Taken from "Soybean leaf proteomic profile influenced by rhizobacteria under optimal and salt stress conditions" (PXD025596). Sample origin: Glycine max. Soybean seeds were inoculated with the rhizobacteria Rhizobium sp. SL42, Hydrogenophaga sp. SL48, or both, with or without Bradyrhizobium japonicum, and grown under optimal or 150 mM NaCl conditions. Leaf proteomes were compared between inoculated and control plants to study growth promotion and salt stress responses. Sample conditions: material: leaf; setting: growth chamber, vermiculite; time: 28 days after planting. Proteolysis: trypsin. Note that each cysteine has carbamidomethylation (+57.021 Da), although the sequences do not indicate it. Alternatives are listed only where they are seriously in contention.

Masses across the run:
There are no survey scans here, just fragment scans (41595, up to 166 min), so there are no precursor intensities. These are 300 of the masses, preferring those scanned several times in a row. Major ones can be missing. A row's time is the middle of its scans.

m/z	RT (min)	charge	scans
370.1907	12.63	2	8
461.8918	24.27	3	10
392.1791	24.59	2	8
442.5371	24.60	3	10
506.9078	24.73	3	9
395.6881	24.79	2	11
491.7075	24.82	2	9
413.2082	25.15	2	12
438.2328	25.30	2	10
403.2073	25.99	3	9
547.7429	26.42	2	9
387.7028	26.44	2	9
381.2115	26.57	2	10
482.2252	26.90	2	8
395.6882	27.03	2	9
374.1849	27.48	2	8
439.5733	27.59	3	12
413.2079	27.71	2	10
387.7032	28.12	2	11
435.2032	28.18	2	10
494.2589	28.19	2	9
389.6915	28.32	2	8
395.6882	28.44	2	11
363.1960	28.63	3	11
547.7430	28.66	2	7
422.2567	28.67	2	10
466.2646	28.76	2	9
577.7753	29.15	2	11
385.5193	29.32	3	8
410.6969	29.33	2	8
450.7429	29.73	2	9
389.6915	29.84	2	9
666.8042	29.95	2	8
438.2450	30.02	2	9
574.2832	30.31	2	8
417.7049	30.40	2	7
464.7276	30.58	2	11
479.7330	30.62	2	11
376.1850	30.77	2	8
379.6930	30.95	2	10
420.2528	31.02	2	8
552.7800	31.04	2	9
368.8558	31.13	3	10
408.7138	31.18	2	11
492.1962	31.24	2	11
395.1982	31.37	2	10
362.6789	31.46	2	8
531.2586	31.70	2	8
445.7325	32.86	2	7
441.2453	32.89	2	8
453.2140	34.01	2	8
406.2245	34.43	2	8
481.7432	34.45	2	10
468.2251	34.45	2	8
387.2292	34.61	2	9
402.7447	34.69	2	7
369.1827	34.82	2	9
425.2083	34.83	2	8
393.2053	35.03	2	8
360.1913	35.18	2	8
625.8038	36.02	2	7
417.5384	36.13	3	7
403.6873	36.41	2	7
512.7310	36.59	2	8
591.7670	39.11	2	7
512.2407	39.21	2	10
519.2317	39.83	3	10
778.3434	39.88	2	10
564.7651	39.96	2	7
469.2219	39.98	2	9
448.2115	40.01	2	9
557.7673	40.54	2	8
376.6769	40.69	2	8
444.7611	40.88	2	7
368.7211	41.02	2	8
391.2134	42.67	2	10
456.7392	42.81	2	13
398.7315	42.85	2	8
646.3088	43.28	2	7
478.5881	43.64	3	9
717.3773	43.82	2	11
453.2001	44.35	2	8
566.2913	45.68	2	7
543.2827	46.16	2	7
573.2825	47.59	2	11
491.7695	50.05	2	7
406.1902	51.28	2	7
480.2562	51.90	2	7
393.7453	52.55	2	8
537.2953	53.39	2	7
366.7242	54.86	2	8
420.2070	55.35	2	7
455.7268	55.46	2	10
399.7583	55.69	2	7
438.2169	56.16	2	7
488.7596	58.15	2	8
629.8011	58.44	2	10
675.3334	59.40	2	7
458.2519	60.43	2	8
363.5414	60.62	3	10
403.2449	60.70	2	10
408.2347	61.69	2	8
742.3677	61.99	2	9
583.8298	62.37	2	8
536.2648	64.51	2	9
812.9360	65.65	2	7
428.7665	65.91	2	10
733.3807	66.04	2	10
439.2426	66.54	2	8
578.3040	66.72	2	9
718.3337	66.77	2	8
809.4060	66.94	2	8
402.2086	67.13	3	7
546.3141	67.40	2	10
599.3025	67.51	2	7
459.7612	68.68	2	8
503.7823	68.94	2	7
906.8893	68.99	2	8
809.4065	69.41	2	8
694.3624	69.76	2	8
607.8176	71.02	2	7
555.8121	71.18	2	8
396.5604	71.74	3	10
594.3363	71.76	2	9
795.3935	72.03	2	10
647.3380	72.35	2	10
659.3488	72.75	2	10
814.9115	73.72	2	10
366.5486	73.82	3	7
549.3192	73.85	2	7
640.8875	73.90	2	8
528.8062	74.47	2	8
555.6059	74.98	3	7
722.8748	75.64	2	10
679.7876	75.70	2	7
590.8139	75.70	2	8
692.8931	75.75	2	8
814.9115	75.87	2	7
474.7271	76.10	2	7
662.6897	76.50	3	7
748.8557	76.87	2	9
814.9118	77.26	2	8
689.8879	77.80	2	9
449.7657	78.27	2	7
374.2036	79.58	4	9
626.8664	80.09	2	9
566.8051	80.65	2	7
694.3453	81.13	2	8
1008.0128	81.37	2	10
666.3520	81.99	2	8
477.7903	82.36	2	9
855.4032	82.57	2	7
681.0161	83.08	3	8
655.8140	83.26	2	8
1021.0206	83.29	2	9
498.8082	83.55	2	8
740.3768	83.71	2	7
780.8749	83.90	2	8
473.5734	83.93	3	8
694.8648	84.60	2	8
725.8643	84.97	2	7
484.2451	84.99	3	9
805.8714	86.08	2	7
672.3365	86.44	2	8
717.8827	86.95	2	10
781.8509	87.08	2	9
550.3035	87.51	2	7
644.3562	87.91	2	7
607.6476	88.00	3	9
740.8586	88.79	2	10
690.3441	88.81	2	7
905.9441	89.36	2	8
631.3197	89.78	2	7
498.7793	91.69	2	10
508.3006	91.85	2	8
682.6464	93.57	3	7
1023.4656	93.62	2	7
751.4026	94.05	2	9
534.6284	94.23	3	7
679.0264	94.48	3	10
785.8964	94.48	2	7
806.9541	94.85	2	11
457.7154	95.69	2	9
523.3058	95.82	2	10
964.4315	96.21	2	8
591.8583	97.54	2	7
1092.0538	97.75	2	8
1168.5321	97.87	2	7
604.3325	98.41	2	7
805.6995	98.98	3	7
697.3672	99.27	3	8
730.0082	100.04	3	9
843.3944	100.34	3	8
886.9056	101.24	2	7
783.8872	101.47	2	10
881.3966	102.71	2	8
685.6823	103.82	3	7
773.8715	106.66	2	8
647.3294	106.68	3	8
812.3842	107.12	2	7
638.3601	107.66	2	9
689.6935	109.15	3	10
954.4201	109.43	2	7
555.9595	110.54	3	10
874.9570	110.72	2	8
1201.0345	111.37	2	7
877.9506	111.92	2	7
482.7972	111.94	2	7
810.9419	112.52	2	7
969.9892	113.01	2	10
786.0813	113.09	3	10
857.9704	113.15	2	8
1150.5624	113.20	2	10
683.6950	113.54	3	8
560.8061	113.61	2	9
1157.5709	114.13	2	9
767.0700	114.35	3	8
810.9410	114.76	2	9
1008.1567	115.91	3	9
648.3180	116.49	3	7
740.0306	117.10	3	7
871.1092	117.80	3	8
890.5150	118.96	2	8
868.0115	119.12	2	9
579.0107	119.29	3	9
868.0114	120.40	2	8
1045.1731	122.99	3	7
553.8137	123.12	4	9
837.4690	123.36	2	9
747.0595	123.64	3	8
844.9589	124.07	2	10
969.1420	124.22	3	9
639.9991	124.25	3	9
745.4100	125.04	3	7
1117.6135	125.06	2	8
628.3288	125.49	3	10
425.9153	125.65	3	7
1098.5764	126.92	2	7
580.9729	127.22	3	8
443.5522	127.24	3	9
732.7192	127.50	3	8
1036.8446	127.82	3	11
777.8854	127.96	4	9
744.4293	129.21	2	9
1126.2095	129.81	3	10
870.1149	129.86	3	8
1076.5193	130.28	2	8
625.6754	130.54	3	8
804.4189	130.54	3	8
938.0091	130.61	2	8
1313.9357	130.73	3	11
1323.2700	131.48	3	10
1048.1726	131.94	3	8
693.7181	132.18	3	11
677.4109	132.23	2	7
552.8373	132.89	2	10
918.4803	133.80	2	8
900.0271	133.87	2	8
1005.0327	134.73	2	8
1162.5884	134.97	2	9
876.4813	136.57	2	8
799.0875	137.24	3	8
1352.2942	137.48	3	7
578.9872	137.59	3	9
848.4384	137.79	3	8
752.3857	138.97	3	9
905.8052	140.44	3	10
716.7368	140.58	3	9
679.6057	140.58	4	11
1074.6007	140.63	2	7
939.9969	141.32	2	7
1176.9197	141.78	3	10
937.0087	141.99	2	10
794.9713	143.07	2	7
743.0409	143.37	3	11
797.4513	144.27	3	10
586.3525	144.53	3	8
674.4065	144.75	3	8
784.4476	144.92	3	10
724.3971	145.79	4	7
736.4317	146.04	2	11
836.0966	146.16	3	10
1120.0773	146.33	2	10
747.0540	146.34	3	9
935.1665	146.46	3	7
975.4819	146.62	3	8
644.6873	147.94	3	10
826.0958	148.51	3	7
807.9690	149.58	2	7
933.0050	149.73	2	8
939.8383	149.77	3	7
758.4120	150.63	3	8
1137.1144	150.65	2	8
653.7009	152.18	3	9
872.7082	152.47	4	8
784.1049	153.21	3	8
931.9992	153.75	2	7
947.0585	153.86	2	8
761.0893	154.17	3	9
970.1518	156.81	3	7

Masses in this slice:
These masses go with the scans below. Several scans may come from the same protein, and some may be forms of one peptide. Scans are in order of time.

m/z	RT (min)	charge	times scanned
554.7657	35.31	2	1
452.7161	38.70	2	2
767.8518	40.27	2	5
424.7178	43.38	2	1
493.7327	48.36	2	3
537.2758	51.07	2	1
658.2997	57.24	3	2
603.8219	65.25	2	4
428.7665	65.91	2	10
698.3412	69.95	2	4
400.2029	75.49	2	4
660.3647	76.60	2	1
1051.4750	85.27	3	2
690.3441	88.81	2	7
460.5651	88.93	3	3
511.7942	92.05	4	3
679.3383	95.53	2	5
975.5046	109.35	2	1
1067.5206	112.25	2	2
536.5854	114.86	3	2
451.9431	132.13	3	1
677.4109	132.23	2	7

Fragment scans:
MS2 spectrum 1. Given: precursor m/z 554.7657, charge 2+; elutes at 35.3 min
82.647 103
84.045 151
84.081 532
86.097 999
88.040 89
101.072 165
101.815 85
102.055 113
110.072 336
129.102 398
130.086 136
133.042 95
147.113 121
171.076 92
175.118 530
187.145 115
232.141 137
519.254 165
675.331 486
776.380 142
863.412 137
Fragment assignments: 175.12 (y1 +R), 519.25 (y5), 675.33 (y7 +GV), 776.38 (y8 +T), 863.41 (y9 +S), 88.04 (Imm-D)
Candidate sequences:
#1 SGTSTGVSAADR (90%)

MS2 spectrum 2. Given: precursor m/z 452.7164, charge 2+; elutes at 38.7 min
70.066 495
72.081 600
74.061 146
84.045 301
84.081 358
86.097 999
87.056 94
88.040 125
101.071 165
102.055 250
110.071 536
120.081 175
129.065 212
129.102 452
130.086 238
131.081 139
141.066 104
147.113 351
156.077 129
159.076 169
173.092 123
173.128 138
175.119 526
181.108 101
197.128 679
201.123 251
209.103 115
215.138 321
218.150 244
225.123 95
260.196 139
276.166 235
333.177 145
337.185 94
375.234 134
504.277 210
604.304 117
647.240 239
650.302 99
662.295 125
Fragment assignments: 147.11 (y1 +K), 218.15 (y2 +A), 333.18 (y3 +D), 662.30 (y6 +DDV), 129.10 (y1-H2O), 130.09 (y1-NH3), 201.12 (y2-NH3), 225.12 (b2-H2O), 102.06 (a1), 215.14 (a2), 72.08 (Imm-V), 84.05 (Imm-E-H2O), 84.08 (Imm-K-NH3), 86.10 (Imm-L/I), 88.04 (Imm-D)
Candidate sequences:
#1 EIDDVDAK (50%)
#2 ELDDVDAK (50%)
The I/L forms fit the peaks equally well.

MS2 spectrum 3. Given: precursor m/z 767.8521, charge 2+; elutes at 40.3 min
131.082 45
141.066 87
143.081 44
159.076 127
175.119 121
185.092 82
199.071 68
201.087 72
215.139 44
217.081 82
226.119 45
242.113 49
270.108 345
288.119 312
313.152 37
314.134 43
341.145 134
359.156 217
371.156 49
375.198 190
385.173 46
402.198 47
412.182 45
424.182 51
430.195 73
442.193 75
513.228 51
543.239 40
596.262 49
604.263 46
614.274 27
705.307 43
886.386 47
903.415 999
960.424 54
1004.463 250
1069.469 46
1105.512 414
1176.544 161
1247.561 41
Fragment assignments: 175.12 (y1 +R), 375.20 (y3 +AE), 604.26 (y5 +ND), 903.42 (y8 +PTT), 1004.46 (y9 +T), 1105.51 (y10 +T), 1176.54 (y11 +A), 159.08 (b2 +AS), 288.12 (b3 +E), 359.16 (b4 +A), 430.20 (b5 +A), 886.39 (y8-NH3), 141.07 (b2-H2O), 270.11 (b3-H2O), 341.15 (b4-H2O), 412.18 (b5-H2O), 513.23 (b6-H2O), 614.27 (b7-H2O), 131.08 (a2), 402.20 (a5), 143.08 (int(AA)), 199.07 (int(SE-H2O)), 201.09 (int(EA)), 217.08 (int(SE))
Candidate sequences:
#1 ASEAATTPTTNDAER (99%)

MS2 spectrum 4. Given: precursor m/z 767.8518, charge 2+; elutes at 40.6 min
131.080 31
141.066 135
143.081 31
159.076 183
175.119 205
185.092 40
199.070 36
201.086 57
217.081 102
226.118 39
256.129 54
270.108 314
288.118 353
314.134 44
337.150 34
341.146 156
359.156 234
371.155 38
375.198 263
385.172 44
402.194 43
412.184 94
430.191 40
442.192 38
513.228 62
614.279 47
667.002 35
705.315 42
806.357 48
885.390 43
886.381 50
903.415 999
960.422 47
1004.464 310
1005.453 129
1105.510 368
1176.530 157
Same precursor as scan 3 and at about the same time. Recurring here: scan 3's b3, b4, b5, y1, y3, y8, y9 and y10.
Fragment assignments: 175.12 (y1 +R), 375.20 (y3 +AE), 705.32 (y6 +TND), 806.36 (y7 +T), 903.42 (y8 +P), 1004.46 (y9 +T), 1105.51 (y10 +T), 159.08 (b2 +AS), 288.12 (b3 +E), 359.16 (b4 +A), 430.19 (b5 +A), 886.38 (y8-NH3), 141.07 (b2-H2O), 270.11 (b3-H2O), 341.15 (b4-H2O), 412.18 (b5-H2O), 513.23 (b6-H2O), 614.28 (b7-H2O), 131.08 (a2), 143.08 (int(AA)), 199.07 (int(SE-H2O)), 201.09 (int(EA)), 217.08 (int(SE))
Candidate sequences:
#1 ASEAATTPTTNDAER (99%)

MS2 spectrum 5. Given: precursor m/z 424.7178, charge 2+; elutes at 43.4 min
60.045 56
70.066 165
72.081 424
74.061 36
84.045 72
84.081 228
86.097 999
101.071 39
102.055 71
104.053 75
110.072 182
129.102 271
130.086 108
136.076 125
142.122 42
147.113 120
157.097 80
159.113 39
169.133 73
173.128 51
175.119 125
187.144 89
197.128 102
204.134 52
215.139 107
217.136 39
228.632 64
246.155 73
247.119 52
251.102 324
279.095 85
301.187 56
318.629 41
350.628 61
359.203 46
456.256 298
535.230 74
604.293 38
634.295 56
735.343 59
Fragment assignments: 175.12 (y1 +R), 246.16 (y2 +A), 535.23 (y4 +CE), 634.30 (y5 +V), 735.34 (y6 +T), 215.14 (b2 +IT), 197.13 (b2-H2O), 187.14 (a2), 72.08 (Imm-V), 74.06 (Imm-T), 84.05 (Imm-E-H2O), 86.10 (Imm-L/I), 102.06 (Imm-E)
Candidate sequences:
#1 ITVCEAR (99%)

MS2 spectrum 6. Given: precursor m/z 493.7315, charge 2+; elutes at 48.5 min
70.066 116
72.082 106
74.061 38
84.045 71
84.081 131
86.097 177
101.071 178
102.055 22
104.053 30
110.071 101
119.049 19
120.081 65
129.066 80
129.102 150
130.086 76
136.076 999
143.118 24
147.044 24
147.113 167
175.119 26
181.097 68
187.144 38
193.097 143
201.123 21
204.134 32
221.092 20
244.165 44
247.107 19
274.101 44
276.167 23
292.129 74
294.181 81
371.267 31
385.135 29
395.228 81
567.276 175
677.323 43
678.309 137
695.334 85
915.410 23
Fragment assignments: 147.11 (y1 +K), 294.18 (y2 +F), 395.23 (y3 +T), 567.28 (y5 +GD), 695.33 (y6 +Q), 129.07 (b2 +AG), 292.13 (b3 +Y), 129.10 (y1-H2O), 130.09 (y1-NH3), 677.32 (y6-H2O), 678.31 (y6-NH3), 101.07 (a2), 193.10 (int(GY-CO)), 221.09 (int(GY)), 274.10 (int(GDT)), 74.06 (Imm-T), 84.05 (Imm-Q-NH3), 84.08 (Imm-K-NH3), 120.08 (Imm-F), 136.08 (Imm-Y)
Candidate sequences:
#1 AGYQGDTFK (99%)

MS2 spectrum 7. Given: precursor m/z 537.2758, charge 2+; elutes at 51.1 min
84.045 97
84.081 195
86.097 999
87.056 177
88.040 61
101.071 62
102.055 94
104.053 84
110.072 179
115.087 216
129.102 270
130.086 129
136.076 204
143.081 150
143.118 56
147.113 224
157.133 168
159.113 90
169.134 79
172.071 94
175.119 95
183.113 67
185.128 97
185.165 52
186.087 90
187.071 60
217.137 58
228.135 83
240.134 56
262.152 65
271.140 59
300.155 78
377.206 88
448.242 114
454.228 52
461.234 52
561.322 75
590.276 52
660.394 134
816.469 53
Fragment assignments: 147.11 (y1 +K), 461.23 (y4 +ANE), 590.28 (y5 +E), 185.13 (b2 +IA), 300.16 (b3 +D), 129.10 (y1-H2O), 130.09 (y1-NH3), 157.13 (a2), 84.05 (Imm-E-H2O), 84.08 (Imm-K-NH3), 86.10 (Imm-L/I), 87.06 (Imm-N), 88.04 (Imm-D), 102.06 (Imm-E)
Candidate sequences:
#1 IADALEANEK (99%)

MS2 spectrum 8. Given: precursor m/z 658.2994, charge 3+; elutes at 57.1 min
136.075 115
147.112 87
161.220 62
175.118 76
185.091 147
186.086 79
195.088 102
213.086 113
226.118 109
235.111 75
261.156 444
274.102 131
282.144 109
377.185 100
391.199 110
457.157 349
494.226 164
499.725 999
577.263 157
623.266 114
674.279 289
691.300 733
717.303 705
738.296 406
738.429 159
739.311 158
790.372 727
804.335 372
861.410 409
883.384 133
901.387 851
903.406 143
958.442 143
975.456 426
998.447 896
Fragment assignments: 147.11 (y1 +K), 261.16 (y2 +N), 717.30 (y6), 804.34 (y7 +S), 901.39 (y8 +P), 998.45 (y9 +P), 499.73 (y9^2), 391.20 (b3 +KFD), 577.26 (b5 +GE), 691.30 (b6 +N), 790.37 (b7 +V), 861.41 (b8 +A), 975.46 (b9 +N), 883.38 (y8-H2O), 674.28 (b6-NH3), 958.44 (b9-NH3), 185.09 (int(PS)), 186.09 (int(AN)), 213.09 (int(PD)), 282.14 (int(PPS)), 457.16 (int(PDED)), 494.23 (int(PPSPD)), 623.27 (int(PPSPDE))
Candidate sequences:
#1 KFDGENVANPPSPDEDNK (99%)

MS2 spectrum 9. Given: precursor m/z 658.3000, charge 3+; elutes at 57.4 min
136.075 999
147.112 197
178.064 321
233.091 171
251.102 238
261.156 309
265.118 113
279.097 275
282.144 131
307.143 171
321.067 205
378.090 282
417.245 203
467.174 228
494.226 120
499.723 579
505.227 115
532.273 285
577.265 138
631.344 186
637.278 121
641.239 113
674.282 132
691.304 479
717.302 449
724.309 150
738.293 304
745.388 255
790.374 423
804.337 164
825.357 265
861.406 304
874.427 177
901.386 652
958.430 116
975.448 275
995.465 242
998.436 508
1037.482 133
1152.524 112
The same precursor as scan 8 and at about the same time. Shared peaks include scan 8's b9, y1, y2, y6, y7, y8, y9 and y9^2.
Fragment assignments: 147.11 (y1 +K), 261.16 (y2 +N), 505.23 (y4 +ED), 717.30 (y6 +PD), 804.34 (y7 +S), 901.39 (y8 +P), 998.44 (y9 +P), 499.72 (y9^2), 577.27 (b5), 691.30 (b6 +N), 790.37 (b7 +V), 861.41 (b8 +A), 975.45 (b9 +N), 674.28 (b6-NH3), 958.43 (b9-NH3), 1152.52 (b11-NH3), 282.14 (int(PPS)), 494.23 (int(PPSPD)), 641.24 (int(PSPDED))
Candidate sequences:
#1 KFDGENVANPPSPDEDNK (99%)

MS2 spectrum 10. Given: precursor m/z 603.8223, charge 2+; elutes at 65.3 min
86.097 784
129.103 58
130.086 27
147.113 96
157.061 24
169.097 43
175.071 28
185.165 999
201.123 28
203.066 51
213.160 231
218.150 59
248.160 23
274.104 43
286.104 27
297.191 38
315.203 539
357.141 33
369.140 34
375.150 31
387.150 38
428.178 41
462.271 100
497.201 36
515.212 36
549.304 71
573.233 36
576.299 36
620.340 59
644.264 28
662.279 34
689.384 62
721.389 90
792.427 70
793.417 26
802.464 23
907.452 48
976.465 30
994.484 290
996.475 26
Fragment assignments: 147.11 (y1 +K), 218.15 (y2 +A), 315.20 (y3 +P), 462.27 (y4 +F), 549.30 (y5 +S), 620.34 (y6 +A), 721.39 (y7 +T), 792.43 (y8 +A), 907.45 (y9 +D), 994.48 (y10 +S), 213.16 (b2 +VI), 129.10 (y1-H2O), 130.09 (y1-NH3), 201.12 (y2-NH3), 297.19 (y3-H2O), 976.47 (y10-H2O), 185.17 (a2), 169.10 (int(PA)), 175.07 (int(SD-CO)), 203.07 (int(SD)), 274.10 (int(SDA)), 375.15 (int(SDAT)), 86.10 (Imm-L/I)
Candidate sequences:
#1 VISDATASFPAK (99%)

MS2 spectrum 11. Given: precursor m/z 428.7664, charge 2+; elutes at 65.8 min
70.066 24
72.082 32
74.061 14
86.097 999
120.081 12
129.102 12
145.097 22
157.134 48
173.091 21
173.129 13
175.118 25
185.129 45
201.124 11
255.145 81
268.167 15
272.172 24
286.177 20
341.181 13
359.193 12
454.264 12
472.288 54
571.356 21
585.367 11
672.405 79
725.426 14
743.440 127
Fragment assignments: 175.12 (y1 +R), 272.17 (y2 +P), 472.29 (y4 +SI), 743.44 (y7 +SIA), 201.12 (b2 +LS), 255.15 (y2-NH3), 725.43 (y7-H2O), 454.26 (b5-H2O), 173.13 (a2), 157.13 (int(IA-CO)), 185.13 (int(IA)), 359.19 (int(SIAS)), 70.07 (Imm-P), 86.10 (Imm-L/I)
Candidate sequences:
#1 LSIASIPR (99%)

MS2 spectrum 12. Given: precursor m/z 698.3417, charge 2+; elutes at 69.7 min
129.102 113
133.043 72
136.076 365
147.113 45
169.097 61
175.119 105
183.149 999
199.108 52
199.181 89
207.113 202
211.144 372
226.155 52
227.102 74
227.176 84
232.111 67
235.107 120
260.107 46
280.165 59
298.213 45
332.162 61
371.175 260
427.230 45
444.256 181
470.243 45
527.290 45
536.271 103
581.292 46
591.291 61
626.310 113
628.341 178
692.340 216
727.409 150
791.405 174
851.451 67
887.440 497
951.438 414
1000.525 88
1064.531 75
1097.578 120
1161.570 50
Fragment assignments: 175.12 (y1 +R), 444.26 (y4 +PTA), 591.29 (y5 +M[Oxidation]), 692.34 (y6 +T), 791.41 (y7 +V), 951.44 (y8 +C), 1064.53 (y9 +I), 1161.57 (y10 +P), 581.29 (y10^2), 235.11 (b2 +YA), 332.16 (b3 +P), 527.29 (y5-CH4SO), 628.34 (y6-CH4SO), 727.41 (y7-CH4SO), 887.44 (y8-CH4SO), 1000.53 (y9-CH4SO), 1097.58 (y10-CH4SO), 427.23 (b4-H2O), 207.11 (a2), 371.18 (int(PIC)), 470.24 (int(PICV)), 133.04 (Imm-C(cam)), 136.08 (Imm-Y)
Candidate sequences:
#1 YAPICVTM[Oxidation]PTAR (99%)

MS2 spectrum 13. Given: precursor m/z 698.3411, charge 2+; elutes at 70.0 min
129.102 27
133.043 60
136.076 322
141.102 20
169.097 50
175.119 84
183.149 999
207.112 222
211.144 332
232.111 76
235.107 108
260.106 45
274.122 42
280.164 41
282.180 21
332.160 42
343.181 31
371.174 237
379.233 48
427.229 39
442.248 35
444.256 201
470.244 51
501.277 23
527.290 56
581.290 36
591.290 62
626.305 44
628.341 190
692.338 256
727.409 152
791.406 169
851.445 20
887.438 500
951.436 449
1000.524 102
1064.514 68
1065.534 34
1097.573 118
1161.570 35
Same precursor as scan 12 and at about the same time. Recurring here: that scan's y4, y5, y6, y7, y8, y9, y10 and y10^2.
Fragment assignments: 175.12 (y1 +R), 444.26 (y4 +PTA), 591.29 (y5 +M[Oxidation]), 692.34 (y6 +T), 791.41 (y7 +V), 951.44 (y8 +C), 1064.51 (y9 +I), 1161.57 (y10 +P), 581.29 (y10^2), 235.11 (b2 +YA), 332.16 (b3 +P), 527.29 (y5-CH4SO), 628.34 (y6-CH4SO), 727.41 (y7-CH4SO), 887.44 (y8-CH4SO), 1000.52 (y9-CH4SO), 1097.57 (y10-CH4SO), 427.23 (b4-H2O), 207.11 (a2), 282.18 (int(API)), 371.17 (int(PIC)), 470.24 (int(PICV)), 133.04 (Imm-C(cam)), 136.08 (Imm-Y)
Candidate sequences:
#1 YAPICVTM[Oxidation]PTAR (99%)

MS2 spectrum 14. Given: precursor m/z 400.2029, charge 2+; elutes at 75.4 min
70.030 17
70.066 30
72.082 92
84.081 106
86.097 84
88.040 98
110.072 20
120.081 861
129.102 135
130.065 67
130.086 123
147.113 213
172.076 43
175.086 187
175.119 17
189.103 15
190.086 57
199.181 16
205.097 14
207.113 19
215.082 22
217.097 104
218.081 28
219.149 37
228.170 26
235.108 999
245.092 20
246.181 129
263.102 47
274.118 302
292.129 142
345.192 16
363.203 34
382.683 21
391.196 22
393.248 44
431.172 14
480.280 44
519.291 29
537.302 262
Fragment assignments: 147.11 (y1 +K), 246.18 (y2 +V), 393.25 (y3 +F), 480.28 (y4 +S), 537.30 (y5 +G), 263.10 (b2 +DF), 129.10 (y1-H2O), 130.09 (y1-NH3), 228.17 (y2-H2O), 519.29 (y5-H2O), 245.09 (b2-H2O), 88.04 (a1), 235.11 (a2), 292.13 (a3), 391.20 (precursor-H2O^2), 205.10 (int(FG)), 72.08 (Imm-V), 84.08 (Imm-K-NH3), 120.08 (Imm-F)
Candidate sequences:
#1 DFGSFVK (85%)

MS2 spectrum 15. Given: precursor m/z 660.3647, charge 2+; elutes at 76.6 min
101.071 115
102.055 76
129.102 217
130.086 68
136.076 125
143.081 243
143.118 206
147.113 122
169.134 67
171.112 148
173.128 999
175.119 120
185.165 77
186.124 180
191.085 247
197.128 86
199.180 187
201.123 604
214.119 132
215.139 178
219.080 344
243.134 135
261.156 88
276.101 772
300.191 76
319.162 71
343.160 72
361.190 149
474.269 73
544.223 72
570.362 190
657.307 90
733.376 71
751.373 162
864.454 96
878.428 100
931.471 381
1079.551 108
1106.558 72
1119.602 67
Fragment assignments: 147.11 (y1 +K), 261.16 (y2 +N), 570.36 (y5 +PVL), 1119.60 (y10), 201.12 (b2 +TV), 300.19 (b3 +V), 129.10 (y1-H2O), 130.09 (y1-NH3), 173.13 (a2), 102.06 (Imm-E), 136.08 (Imm-Y)
Candidate sequences:
#1 TVVASYEPVLNK (85%)

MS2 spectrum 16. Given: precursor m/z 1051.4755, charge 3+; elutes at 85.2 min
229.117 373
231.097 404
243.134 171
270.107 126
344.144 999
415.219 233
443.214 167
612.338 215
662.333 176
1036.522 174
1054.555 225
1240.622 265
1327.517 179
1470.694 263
Fragment assignments: 1327.52 (y12), 229.12 (b2 +VE), 344.14 (b3 +D), 443.21 (b4 +V), 1054.56 (b10), 1240.62 (b12 +GE), 1470.69 (b14 +TE), 1036.52 (b10-H2O), 662.33 (b13-H2O^2), 415.22 (a4), 231.10 (int(ET)), 243.13 (int(EI))
Candidate sequences:
#1 VEDVKPADTVGETEIELDTDNKSDDTETS (90%)

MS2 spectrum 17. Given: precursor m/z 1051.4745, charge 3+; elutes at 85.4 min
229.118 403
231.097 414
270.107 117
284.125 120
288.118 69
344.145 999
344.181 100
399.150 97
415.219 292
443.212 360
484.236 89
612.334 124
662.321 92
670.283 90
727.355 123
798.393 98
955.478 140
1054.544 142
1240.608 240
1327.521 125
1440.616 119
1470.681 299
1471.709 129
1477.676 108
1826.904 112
Same precursor as scan 16 and at about the same time. Shared peaks include scan 16's b2, b3, b4, b10, b12, b14 and y12.
Fragment assignments: 1327.52 (y12), 1440.62 (y13 +L), 229.12 (b2 +VE), 344.15 (b3 +D), 443.21 (b4 +V), 955.48 (b9), 1054.54 (b10 +V), 1240.61 (b12 +GE), 1470.68 (b14 +TE), 662.32 (b13-H2O^2), 415.22 (a4), 231.10 (int(ET)), 270.11 (int(ADT-H2O)), 284.13 (int(PAD)), 288.12 (int(ADT)), 344.18 (int(TEI))
Candidate sequences:
#1 VEDVKPADTVGETEIELDTDNKSDDTETS (90%)

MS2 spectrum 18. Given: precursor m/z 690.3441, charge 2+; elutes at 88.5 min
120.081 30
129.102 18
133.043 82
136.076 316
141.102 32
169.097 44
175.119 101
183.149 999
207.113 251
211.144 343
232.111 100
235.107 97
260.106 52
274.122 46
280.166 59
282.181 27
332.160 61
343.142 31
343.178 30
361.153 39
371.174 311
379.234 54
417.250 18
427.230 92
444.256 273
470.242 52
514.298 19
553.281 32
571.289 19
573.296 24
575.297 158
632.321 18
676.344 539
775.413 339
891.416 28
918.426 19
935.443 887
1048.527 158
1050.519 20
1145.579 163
Relative to scan 13, this peptide measures about 15.99 Da lighter. The peaks in common include scan 13's b2, b3, y1 and y4. Shifted by that mass: scan 13's y5 to 575.30, y6 to 676.34, y7 to 775.41, y8 to 935.44, y9 to 1048.53.
Fragment assignments: 175.12 (y1 +R), 444.26 (y4 +PTA), 575.30 (y5 +M), 676.34 (y6 +T), 775.41 (y7 +V), 935.44 (y8 +C), 1048.53 (y9 +I), 1145.58 (y10 +P), 573.30 (y10^2), 235.11 (b2 +YA), 332.16 (b3 +P), 427.23 (b4-H2O), 918.43 (b8-H2O), 207.11 (a2), 141.10 (int(AP-CO)), 169.10 (int(AP)), 183.15 (int(PI-CO)), 211.14 (int(PI)), 232.11 (int(CV-CO)), 260.11 (int(CV)), 274.12 (int(IC)), 282.18 (int(API)), 343.14 (int(CVT-H2O)), 361.15 (int(CVT)), 371.17 (int(PIC)), 470.24 (int(PICV)), 571.29 (int(PICVT)), 133.04 (Imm-C(cam)), 136.08 (Imm-Y)
Candidate sequences:
#1 YAPICVTMPTAR (99%)

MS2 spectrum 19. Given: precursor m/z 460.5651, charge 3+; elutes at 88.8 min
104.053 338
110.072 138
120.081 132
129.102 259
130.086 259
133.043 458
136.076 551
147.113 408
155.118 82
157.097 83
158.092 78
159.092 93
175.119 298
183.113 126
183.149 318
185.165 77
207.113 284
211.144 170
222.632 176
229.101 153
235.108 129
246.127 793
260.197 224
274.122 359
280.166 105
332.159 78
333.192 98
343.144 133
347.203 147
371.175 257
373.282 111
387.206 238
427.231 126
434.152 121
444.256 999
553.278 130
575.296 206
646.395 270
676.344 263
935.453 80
The same neutral mass as scan 18, in a different charge state and at about the same time. Shared peaks include that scan's b2, b3, y1, y4, y5 and y6.
Fragment assignments: 175.12 (y1 +R), 347.20 (y3 +TA), 444.26 (y4 +P), 222.63 (y4^2), 575.30 (y5 +M), 676.34 (y6 +T), 235.11 (b2 +YA), 332.16 (b3 +P), 158.09 (y1-NH3), 427.23 (b4-H2O), 207.11 (a2), 183.15 (int(PI-CO)), 211.14 (int(PI)), 229.10 (int(MP)), 246.13 (int(IC-CO)), 274.12 (int(IC)), 371.18 (int(PIC)), 104.05 (Imm-M), 133.04 (Imm-C(cam)), 136.08 (Imm-Y)
Candidate sequences:
#1 YAPICVTMPTAR (99%)

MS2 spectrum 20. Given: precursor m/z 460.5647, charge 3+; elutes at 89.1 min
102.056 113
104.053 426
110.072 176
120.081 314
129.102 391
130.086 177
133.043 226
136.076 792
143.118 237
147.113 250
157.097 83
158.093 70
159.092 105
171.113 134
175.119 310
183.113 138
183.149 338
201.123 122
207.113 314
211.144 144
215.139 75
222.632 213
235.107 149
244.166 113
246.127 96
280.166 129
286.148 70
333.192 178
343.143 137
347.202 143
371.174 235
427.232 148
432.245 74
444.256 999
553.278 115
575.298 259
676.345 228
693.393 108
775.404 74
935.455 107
The same precursor as scan 19 and at about the same time. The peaks in common include scan 19's b2, y1, y3, y4, y4^2, y5 and y6.
Fragment assignments: 175.12 (y1 +R), 347.20 (y3 +TA), 444.26 (y4 +P), 222.63 (y4^2), 575.30 (y5 +M), 676.35 (y6 +T), 775.40 (y7 +V), 235.11 (b2 +YA), 158.09 (y1-NH3), 427.23 (b4-H2O), 207.11 (a2), 183.11 (int(VT-H2O)), 183.15 (int(PI-CO)), 201.12 (int(VT)), 211.14 (int(PI)), 371.17 (int(PIC)), 104.05 (Imm-M), 133.04 (Imm-C(cam)), 136.08 (Imm-Y)
Candidate sequences:
#1 YAPICVTMPTAR (99%)

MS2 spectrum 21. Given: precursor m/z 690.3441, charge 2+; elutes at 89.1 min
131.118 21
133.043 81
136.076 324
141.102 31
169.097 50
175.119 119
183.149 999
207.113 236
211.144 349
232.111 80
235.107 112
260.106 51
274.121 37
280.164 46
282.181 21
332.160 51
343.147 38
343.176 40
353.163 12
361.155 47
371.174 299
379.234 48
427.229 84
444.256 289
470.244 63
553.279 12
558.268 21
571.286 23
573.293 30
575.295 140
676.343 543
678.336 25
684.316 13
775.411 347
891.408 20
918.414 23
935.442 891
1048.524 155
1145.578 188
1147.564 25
Same precursor as scan 18. Recurring here: that scan's y4, y5, y6, y7, y8, y9, y10 and y10^2.
Fragment assignments: 175.12 (y1 +R), 444.26 (y4 +PTA), 575.30 (y5 +M), 676.34 (y6 +T), 775.41 (y7 +V), 935.44 (y8 +C), 1048.52 (y9 +I), 1145.58 (y10 +P), 573.29 (y10^2), 235.11 (b2 +YA), 332.16 (b3 +P), 558.27 (y5-NH3), 427.23 (b4-H2O), 918.41 (b8-H2O), 207.11 (a2), 141.10 (int(AP-CO)), 169.10 (int(AP)), 183.15 (int(PI-CO)), 211.14 (int(PI)), 232.11 (int(CV-CO)), 260.11 (int(CV)), 274.12 (int(IC)), 282.18 (int(API)), 361.16 (int(CVT)), 371.17 (int(PIC)), 470.24 (int(PICV)), 571.29 (int(PICVT)), 133.04 (Imm-C(cam)), 136.08 (Imm-Y)
Candidate sequences:
#1 YAPICVTMPTAR (99%)

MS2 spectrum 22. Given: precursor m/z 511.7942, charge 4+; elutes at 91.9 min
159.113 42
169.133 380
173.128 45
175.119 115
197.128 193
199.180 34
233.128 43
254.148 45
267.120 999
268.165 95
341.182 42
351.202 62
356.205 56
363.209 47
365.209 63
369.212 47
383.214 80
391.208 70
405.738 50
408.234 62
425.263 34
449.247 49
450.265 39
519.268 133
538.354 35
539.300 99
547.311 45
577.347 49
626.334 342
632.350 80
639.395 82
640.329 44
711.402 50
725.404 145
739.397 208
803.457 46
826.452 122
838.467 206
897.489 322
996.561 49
Fragment assignments: 175.12 (y1 +R), 383.21 (y3 +HA), 539.30 (y5 +GV), 626.33 (y6 +S), 725.40 (y7 +V), 363.21 (y7^2), 826.45 (y8 +T), 897.49 (y9 +A), 449.25 (y9^2), 996.56 (y10 +V), 547.31 (y11^2 +P), 365.21 (y11^3), 197.13 (b2 +VP), 739.40 (b7), 838.47 (b8 +V), 233.13 (y4-NH3^2), 169.13 (a2), 711.40 (a7), 268.17 (int(PVA)), 341.18 (int(PDK)), 369.21 (int(PVAT)), 640.33 (int(PDKADL))
Candidate sequences:
#1 VPDKADLVIPVATVSGVHAR (99%)
Another precursor seems to contribute: HGPVQLPYTLLHR, charge 3, m/z 510.96; its peaks: 391.21 (b4), 425.26 (y3), 519.27 (b5), 632.35 (b6), 639.40 (y5)

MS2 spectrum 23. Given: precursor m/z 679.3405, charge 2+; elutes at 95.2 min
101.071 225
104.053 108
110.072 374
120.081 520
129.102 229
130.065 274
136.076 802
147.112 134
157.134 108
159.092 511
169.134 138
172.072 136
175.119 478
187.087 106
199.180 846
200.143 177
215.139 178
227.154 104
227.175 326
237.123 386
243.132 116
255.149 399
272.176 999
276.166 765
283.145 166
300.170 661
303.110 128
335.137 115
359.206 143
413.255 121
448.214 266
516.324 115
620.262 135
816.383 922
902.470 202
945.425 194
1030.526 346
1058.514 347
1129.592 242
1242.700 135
Fragment assignments: 175.12 (y1 +R), 276.17 (y2 +T), 448.21 (y4 +GD), 620.26 (y6 +GD), 816.38 (y8 +PV), 945.43 (y9 +E), 1058.51 (y10 +L), 300.17 (b2 +WL), 413.26 (b3 +L), 272.18 (a2), 215.14 (int(LE-CO)), 243.13 (int(LE)), 159.09 (Imm-W)
Candidate sequences:
#1 WLLEPVGDGDTR (99%)
Another precursor seems to contribute: LLTYGNMLVQEQENVKR, charge 3, m/z 679.03; its peaks: 227.18 (b2), 516.32 (y4), 902.47 (y7), 1030.53 (y8), 1129.59 (y9)

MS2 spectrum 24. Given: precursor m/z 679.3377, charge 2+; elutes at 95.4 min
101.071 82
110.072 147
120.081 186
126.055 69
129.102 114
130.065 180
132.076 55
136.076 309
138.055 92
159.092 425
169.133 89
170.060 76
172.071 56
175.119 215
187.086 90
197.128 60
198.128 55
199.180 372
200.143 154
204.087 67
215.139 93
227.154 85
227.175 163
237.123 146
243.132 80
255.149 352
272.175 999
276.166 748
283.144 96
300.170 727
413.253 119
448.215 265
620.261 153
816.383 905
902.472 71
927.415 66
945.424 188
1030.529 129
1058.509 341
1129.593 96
Same precursor as scan 23 and at about the same time. The peaks in common include that scan's b3, y1, y2, y4, y6, y8, y9 and y10.
Fragment assignments: 175.12 (y1 +R), 276.17 (y2 +T), 448.22 (y4 +GD), 620.26 (y6 +GD), 816.38 (y8 +PV), 945.42 (y9 +E), 1058.51 (y10 +L), 300.17 (b2 +WL), 413.25 (b3 +L), 927.42 (y9-H2O), 272.18 (a2), 169.13 (int(PV-CO)), 197.13 (int(PV)), 199.18 (int(LL-CO)), 215.14 (int(LE-CO)), 227.18 (int(LL)), 243.13 (int(LE)), 159.09 (Imm-W)
Candidate sequences:
#1 WLLEPVGDGDTR (99%)

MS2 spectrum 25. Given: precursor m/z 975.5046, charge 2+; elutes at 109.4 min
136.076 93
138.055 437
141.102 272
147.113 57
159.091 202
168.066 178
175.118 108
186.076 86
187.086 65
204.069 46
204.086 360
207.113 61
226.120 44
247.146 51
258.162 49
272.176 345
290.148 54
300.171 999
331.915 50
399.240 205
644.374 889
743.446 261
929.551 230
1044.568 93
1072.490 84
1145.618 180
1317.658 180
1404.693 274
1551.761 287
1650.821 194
Fragment assignments: 175.12 (y1 +R), 644.37 (y6), 743.45 (y7 +V), 929.55 (y9 +SV), 1044.57 (y10 +D), 1145.62 (y11 +T), 1317.66 (y13 +GD), 1404.69 (y14 +S), 1551.76 (y15 +F), 1650.82 (y16 +V), 300.17 (b2 +IW), 399.24 (b3 +V), 272.18 (a2), 247.15 (int(VF)), 159.09 (Imm-W)
Candidate sequences:
#1 IWVFSGDTDSVVPVTATR (99%)

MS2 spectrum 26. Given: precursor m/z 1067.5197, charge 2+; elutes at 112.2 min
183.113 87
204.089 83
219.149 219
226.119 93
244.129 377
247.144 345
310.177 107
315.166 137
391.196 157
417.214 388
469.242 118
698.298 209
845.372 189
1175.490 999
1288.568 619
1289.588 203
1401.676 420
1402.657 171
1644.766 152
Fragment assignments: 310.18 (y2 +YK), 698.30 (y6), 845.37 (y7 +F), 1175.49 (y11), 1288.57 (y12 +L), 1401.68 (y13 +L), 1644.77 (y16 +ATA), 247.14 (b2 +FV), 391.20 (b4 +SG), 219.15 (a2), 226.12 (int(VSG-H2O)), 244.13 (int(VSG)), 315.17 (int(SGVA))
Candidate sequences:
#1 FVSGVATALLGSGEFSGDEYK (90%)

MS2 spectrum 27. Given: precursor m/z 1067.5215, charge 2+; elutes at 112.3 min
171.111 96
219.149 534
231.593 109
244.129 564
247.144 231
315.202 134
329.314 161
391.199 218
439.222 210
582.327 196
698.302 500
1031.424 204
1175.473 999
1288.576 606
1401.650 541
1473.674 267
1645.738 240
Same precursor as scan 26 and at about the same time. The peaks in common include scan 26's b2, b4, y6, y11, y12 and y13.
Fragment assignments: 439.22 (y3 +EYK), 698.30 (y6 +SGD), 1031.42 (y9 +GEF), 1175.47 (y11 +GS), 1288.58 (y12 +L), 1401.65 (y13 +L), 247.14 (b2 +FV), 391.20 (b4 +SG), 219.15 (a2), 171.11 (int(VA)), 244.13 (int(VSG))
Candidate sequences:
#1 FVSGVATALLGSGEFSGDEYK (90%)

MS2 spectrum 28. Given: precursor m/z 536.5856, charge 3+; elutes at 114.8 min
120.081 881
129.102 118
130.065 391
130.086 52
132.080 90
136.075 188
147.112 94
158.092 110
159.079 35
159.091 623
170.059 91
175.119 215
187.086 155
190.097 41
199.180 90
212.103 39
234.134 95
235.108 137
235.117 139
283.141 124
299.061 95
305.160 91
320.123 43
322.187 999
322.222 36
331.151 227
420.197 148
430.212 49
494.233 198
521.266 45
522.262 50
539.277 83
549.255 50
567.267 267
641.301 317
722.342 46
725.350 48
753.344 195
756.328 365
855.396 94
Fragment assignments: 175.12 (y1 +R), 322.19 (y2 +F), 494.23 (y4 +GD), 641.30 (y5 +F), 756.33 (y6 +D), 855.40 (y7 +V), 235.12 (b2 +HP), 420.20 (b4 +NA), 567.27 (b5 +F), 753.34 (b6 +W), 158.09 (y1-NH3), 305.16 (y2-NH3), 331.15 (b3-H2O), 549.26 (b5-H2O), 725.35 (a6), 212.10 (int(PN)), 283.14 (int(PNA)), 320.12 (int(DFG)), 120.08 (Imm-F), 159.09 (Imm-W)
Candidate sequences:
#1 HPNAFWVDFGDFR (99%)

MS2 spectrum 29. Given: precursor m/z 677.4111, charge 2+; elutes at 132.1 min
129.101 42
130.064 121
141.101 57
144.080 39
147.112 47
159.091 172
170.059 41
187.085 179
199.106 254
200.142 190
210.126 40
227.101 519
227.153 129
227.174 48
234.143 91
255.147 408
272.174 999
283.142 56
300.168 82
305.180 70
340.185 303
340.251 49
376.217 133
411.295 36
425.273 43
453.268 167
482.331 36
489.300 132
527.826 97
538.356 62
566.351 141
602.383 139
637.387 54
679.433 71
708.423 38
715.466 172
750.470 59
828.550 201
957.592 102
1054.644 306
Fragment assignments: 147.11 (y1 +K), 234.14 (y2 +S), 305.18 (y3 +A), 376.22 (y4 +A), 489.30 (y5 +L), 602.38 (y6 +L), 715.47 (y7 +L), 828.55 (y8 +I), 957.59 (y9 +E), 1054.64 (y10 +P), 527.83 (y10^2), 300.17 (b2 +WI), 129.10 (y1-H2O), 272.17 (a2), 199.11 (int(PE-CO)), 227.10 (int(PE)), 227.17 (int(IL)), 340.19 (int(IPE)), 411.30 (int(LLLA)), 453.27 (int(IPEI)), 566.35 (int(PEILL)), 679.43 (int(PEILLL)), 159.09 (Imm-W)
Candidate sequences:
#1 WIPEILLLAASK (99%)

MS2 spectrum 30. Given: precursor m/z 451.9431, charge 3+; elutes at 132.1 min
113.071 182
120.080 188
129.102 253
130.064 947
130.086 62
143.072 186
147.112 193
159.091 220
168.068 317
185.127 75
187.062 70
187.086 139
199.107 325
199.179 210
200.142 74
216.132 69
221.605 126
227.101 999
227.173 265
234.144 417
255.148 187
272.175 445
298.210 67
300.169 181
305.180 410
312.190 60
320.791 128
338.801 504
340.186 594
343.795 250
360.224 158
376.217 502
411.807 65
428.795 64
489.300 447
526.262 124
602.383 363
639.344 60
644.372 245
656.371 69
Same neutral mass as scan 29, at another charge and at about the same time. The peaks in common include that scan's b2, y1, y2, y3, y4, y5 and y6.
Fragment assignments: 147.11 (y1 +K), 234.14 (y2 +S), 305.18 (y3 +A), 376.22 (y4 +A), 489.30 (y5 +L), 602.38 (y6 +L), 300.17 (b2 +WI), 526.26 (b4 +PE), 639.34 (b5 +I), 129.10 (y1-H2O), 130.09 (y1-NH3), 216.13 (y2-H2O), 272.18 (a2), 298.21 (int(LLA)), 340.19 (int(IPE)), 159.09 (Imm-W)
Candidate sequences:
#1 WIPEILLLAASK (99%)

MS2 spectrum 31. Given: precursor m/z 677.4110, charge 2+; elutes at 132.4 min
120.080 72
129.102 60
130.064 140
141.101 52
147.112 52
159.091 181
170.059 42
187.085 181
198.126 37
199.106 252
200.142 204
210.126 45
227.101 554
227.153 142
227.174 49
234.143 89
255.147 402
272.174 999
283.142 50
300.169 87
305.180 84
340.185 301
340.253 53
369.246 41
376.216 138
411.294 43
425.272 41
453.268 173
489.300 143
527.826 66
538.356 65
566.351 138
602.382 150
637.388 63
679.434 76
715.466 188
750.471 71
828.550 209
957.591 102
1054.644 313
The same neutral mass as scan 30, at another charge and at about the same time. Shared peaks include that scan's b2, y1, y2, y3, y4, y5 and y6.
Fragment assignments: 147.11 (y1 +K), 234.14 (y2 +S), 305.18 (y3 +A), 376.22 (y4 +A), 489.30 (y5 +L), 602.38 (y6 +L), 715.47 (y7 +L), 828.55 (y8 +I), 957.59 (y9 +E), 1054.64 (y10 +P), 527.83 (y10^2), 300.17 (b2 +WI), 129.10 (y1-H2O), 272.17 (a2), 199.11 (int(PE-CO)), 227.10 (int(PE)), 227.17 (int(IL)), 340.19 (int(IPE)), 369.25 (int(LLAA)), 411.29 (int(LLLA)), 453.27 (int(IPEI)), 566.35 (int(PEILL)), 679.43 (int(PEILLL)), 159.09 (Imm-W)
Candidate sequences:
#1 WIPEILLLAASK (99%)

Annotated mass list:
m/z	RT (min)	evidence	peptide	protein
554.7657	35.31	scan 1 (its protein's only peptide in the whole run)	SGTSTGVSAADR	GTP cyclohydrolase II (K7M9H6) (rests on one peptide)
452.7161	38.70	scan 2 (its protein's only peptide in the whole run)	EIDDVDAK (I or L uncertain)	Mitochondrial proton/calcium exchanger protein (K7MUI2) (rests on one peptide)
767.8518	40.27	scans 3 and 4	ASEAATTPTTNDAER	FHA domain-containing protein (I1NDS2)
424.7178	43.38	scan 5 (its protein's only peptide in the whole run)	ITVCEAR	Altered inheritance of mitochondria protein 32 (I1N5J9) (rests on one peptide)
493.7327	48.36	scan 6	AGYQGDTFK	Uncharacterized protein (A0A0R0FL69)
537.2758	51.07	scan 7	IADALEANEK	ALDH18B2
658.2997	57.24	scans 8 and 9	KFDGENVANPPSPDEDNK	SODB
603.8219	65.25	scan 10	VISDATASFPAK	RuBisCO-associated protein (P39657)
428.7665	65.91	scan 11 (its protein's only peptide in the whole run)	LSIASIPR	Borealin C-terminal domain-containing protein (A0A0R0I621) (rests on one peptide)
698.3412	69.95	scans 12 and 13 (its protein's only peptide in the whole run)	YAPICVTM[Oxidation]PTAR	Photosystem II 5 kDa protein, chloroplastic (A0A0R0GDM9) (rests on one peptide)
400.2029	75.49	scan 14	DFGSFVK	SODB
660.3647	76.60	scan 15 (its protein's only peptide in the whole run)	TVVASYEPVLNK	Uncharacterized protein (I1NH77) (rests on one peptide)
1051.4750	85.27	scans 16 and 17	VEDVKPADTVGETEIELDTDNKSDDTETS	FHA domain-containing protein (I1NDS2)
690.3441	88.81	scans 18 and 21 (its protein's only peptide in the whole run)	YAPICVTMPTAR	Photosystem II 5 kDa protein, chloroplastic (A0A0R0GDM9) (rests on one peptide)
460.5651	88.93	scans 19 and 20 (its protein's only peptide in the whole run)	YAPICVTMPTAR	Photosystem II 5 kDa protein, chloroplastic (A0A0R0GDM9) (rests on one peptide)
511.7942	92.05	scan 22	VPDKADLVIPVATVSGVHAR	FHA domain-containing protein (I1NDS2)
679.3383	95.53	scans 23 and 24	WLLEPVGDGDTR	FHA domain-containing protein (I1NDS2)
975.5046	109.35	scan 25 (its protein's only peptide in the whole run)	IWVFSGDTDSVVPVTATR	Carboxypeptidase (I1JGQ5) (rests on one peptide)
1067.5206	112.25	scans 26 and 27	FVSGVATALLGSGEFSGDEYK	Uncharacterized protein (A0A0R0FL69)
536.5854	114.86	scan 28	HPNAFWVDFGDFR	Uncharacterized protein (A0A0R0FL69)
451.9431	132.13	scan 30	WIPEILLLAASK	RuBisCO-associated protein (P39657)
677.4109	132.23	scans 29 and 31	WIPEILLLAASK	RuBisCO-associated protein (P39657)

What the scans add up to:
- Scans 3, 4, 16, 17, 22, 23 and 24: 4 peptides of FHA domain-containing protein (LOC100808269, I1NDS2). These scans cover residues 70-96, 120-139 and 194-222 of its 222 residues.
- Scans 6, 26, 27 and 28: 3 peptides of Uncharacterized protein (GLYMA_16G040700, A0A0R0FL69). These scans cover residues 188-200, 211-231 and 287-295 of its 326 residues.
- Scans 8, 9 and 14: 2 peptides of Superoxide dismutase [Fe], chloroplastic (SODB, P28759). These scans cover residues 129-135 and 161-178 of its 248 residues.
- Scans 10, 29, 30 and 31: 2 peptides of RuBisCO-associated protein (P39657). These scans cover residues 260-283 of its 283 residues.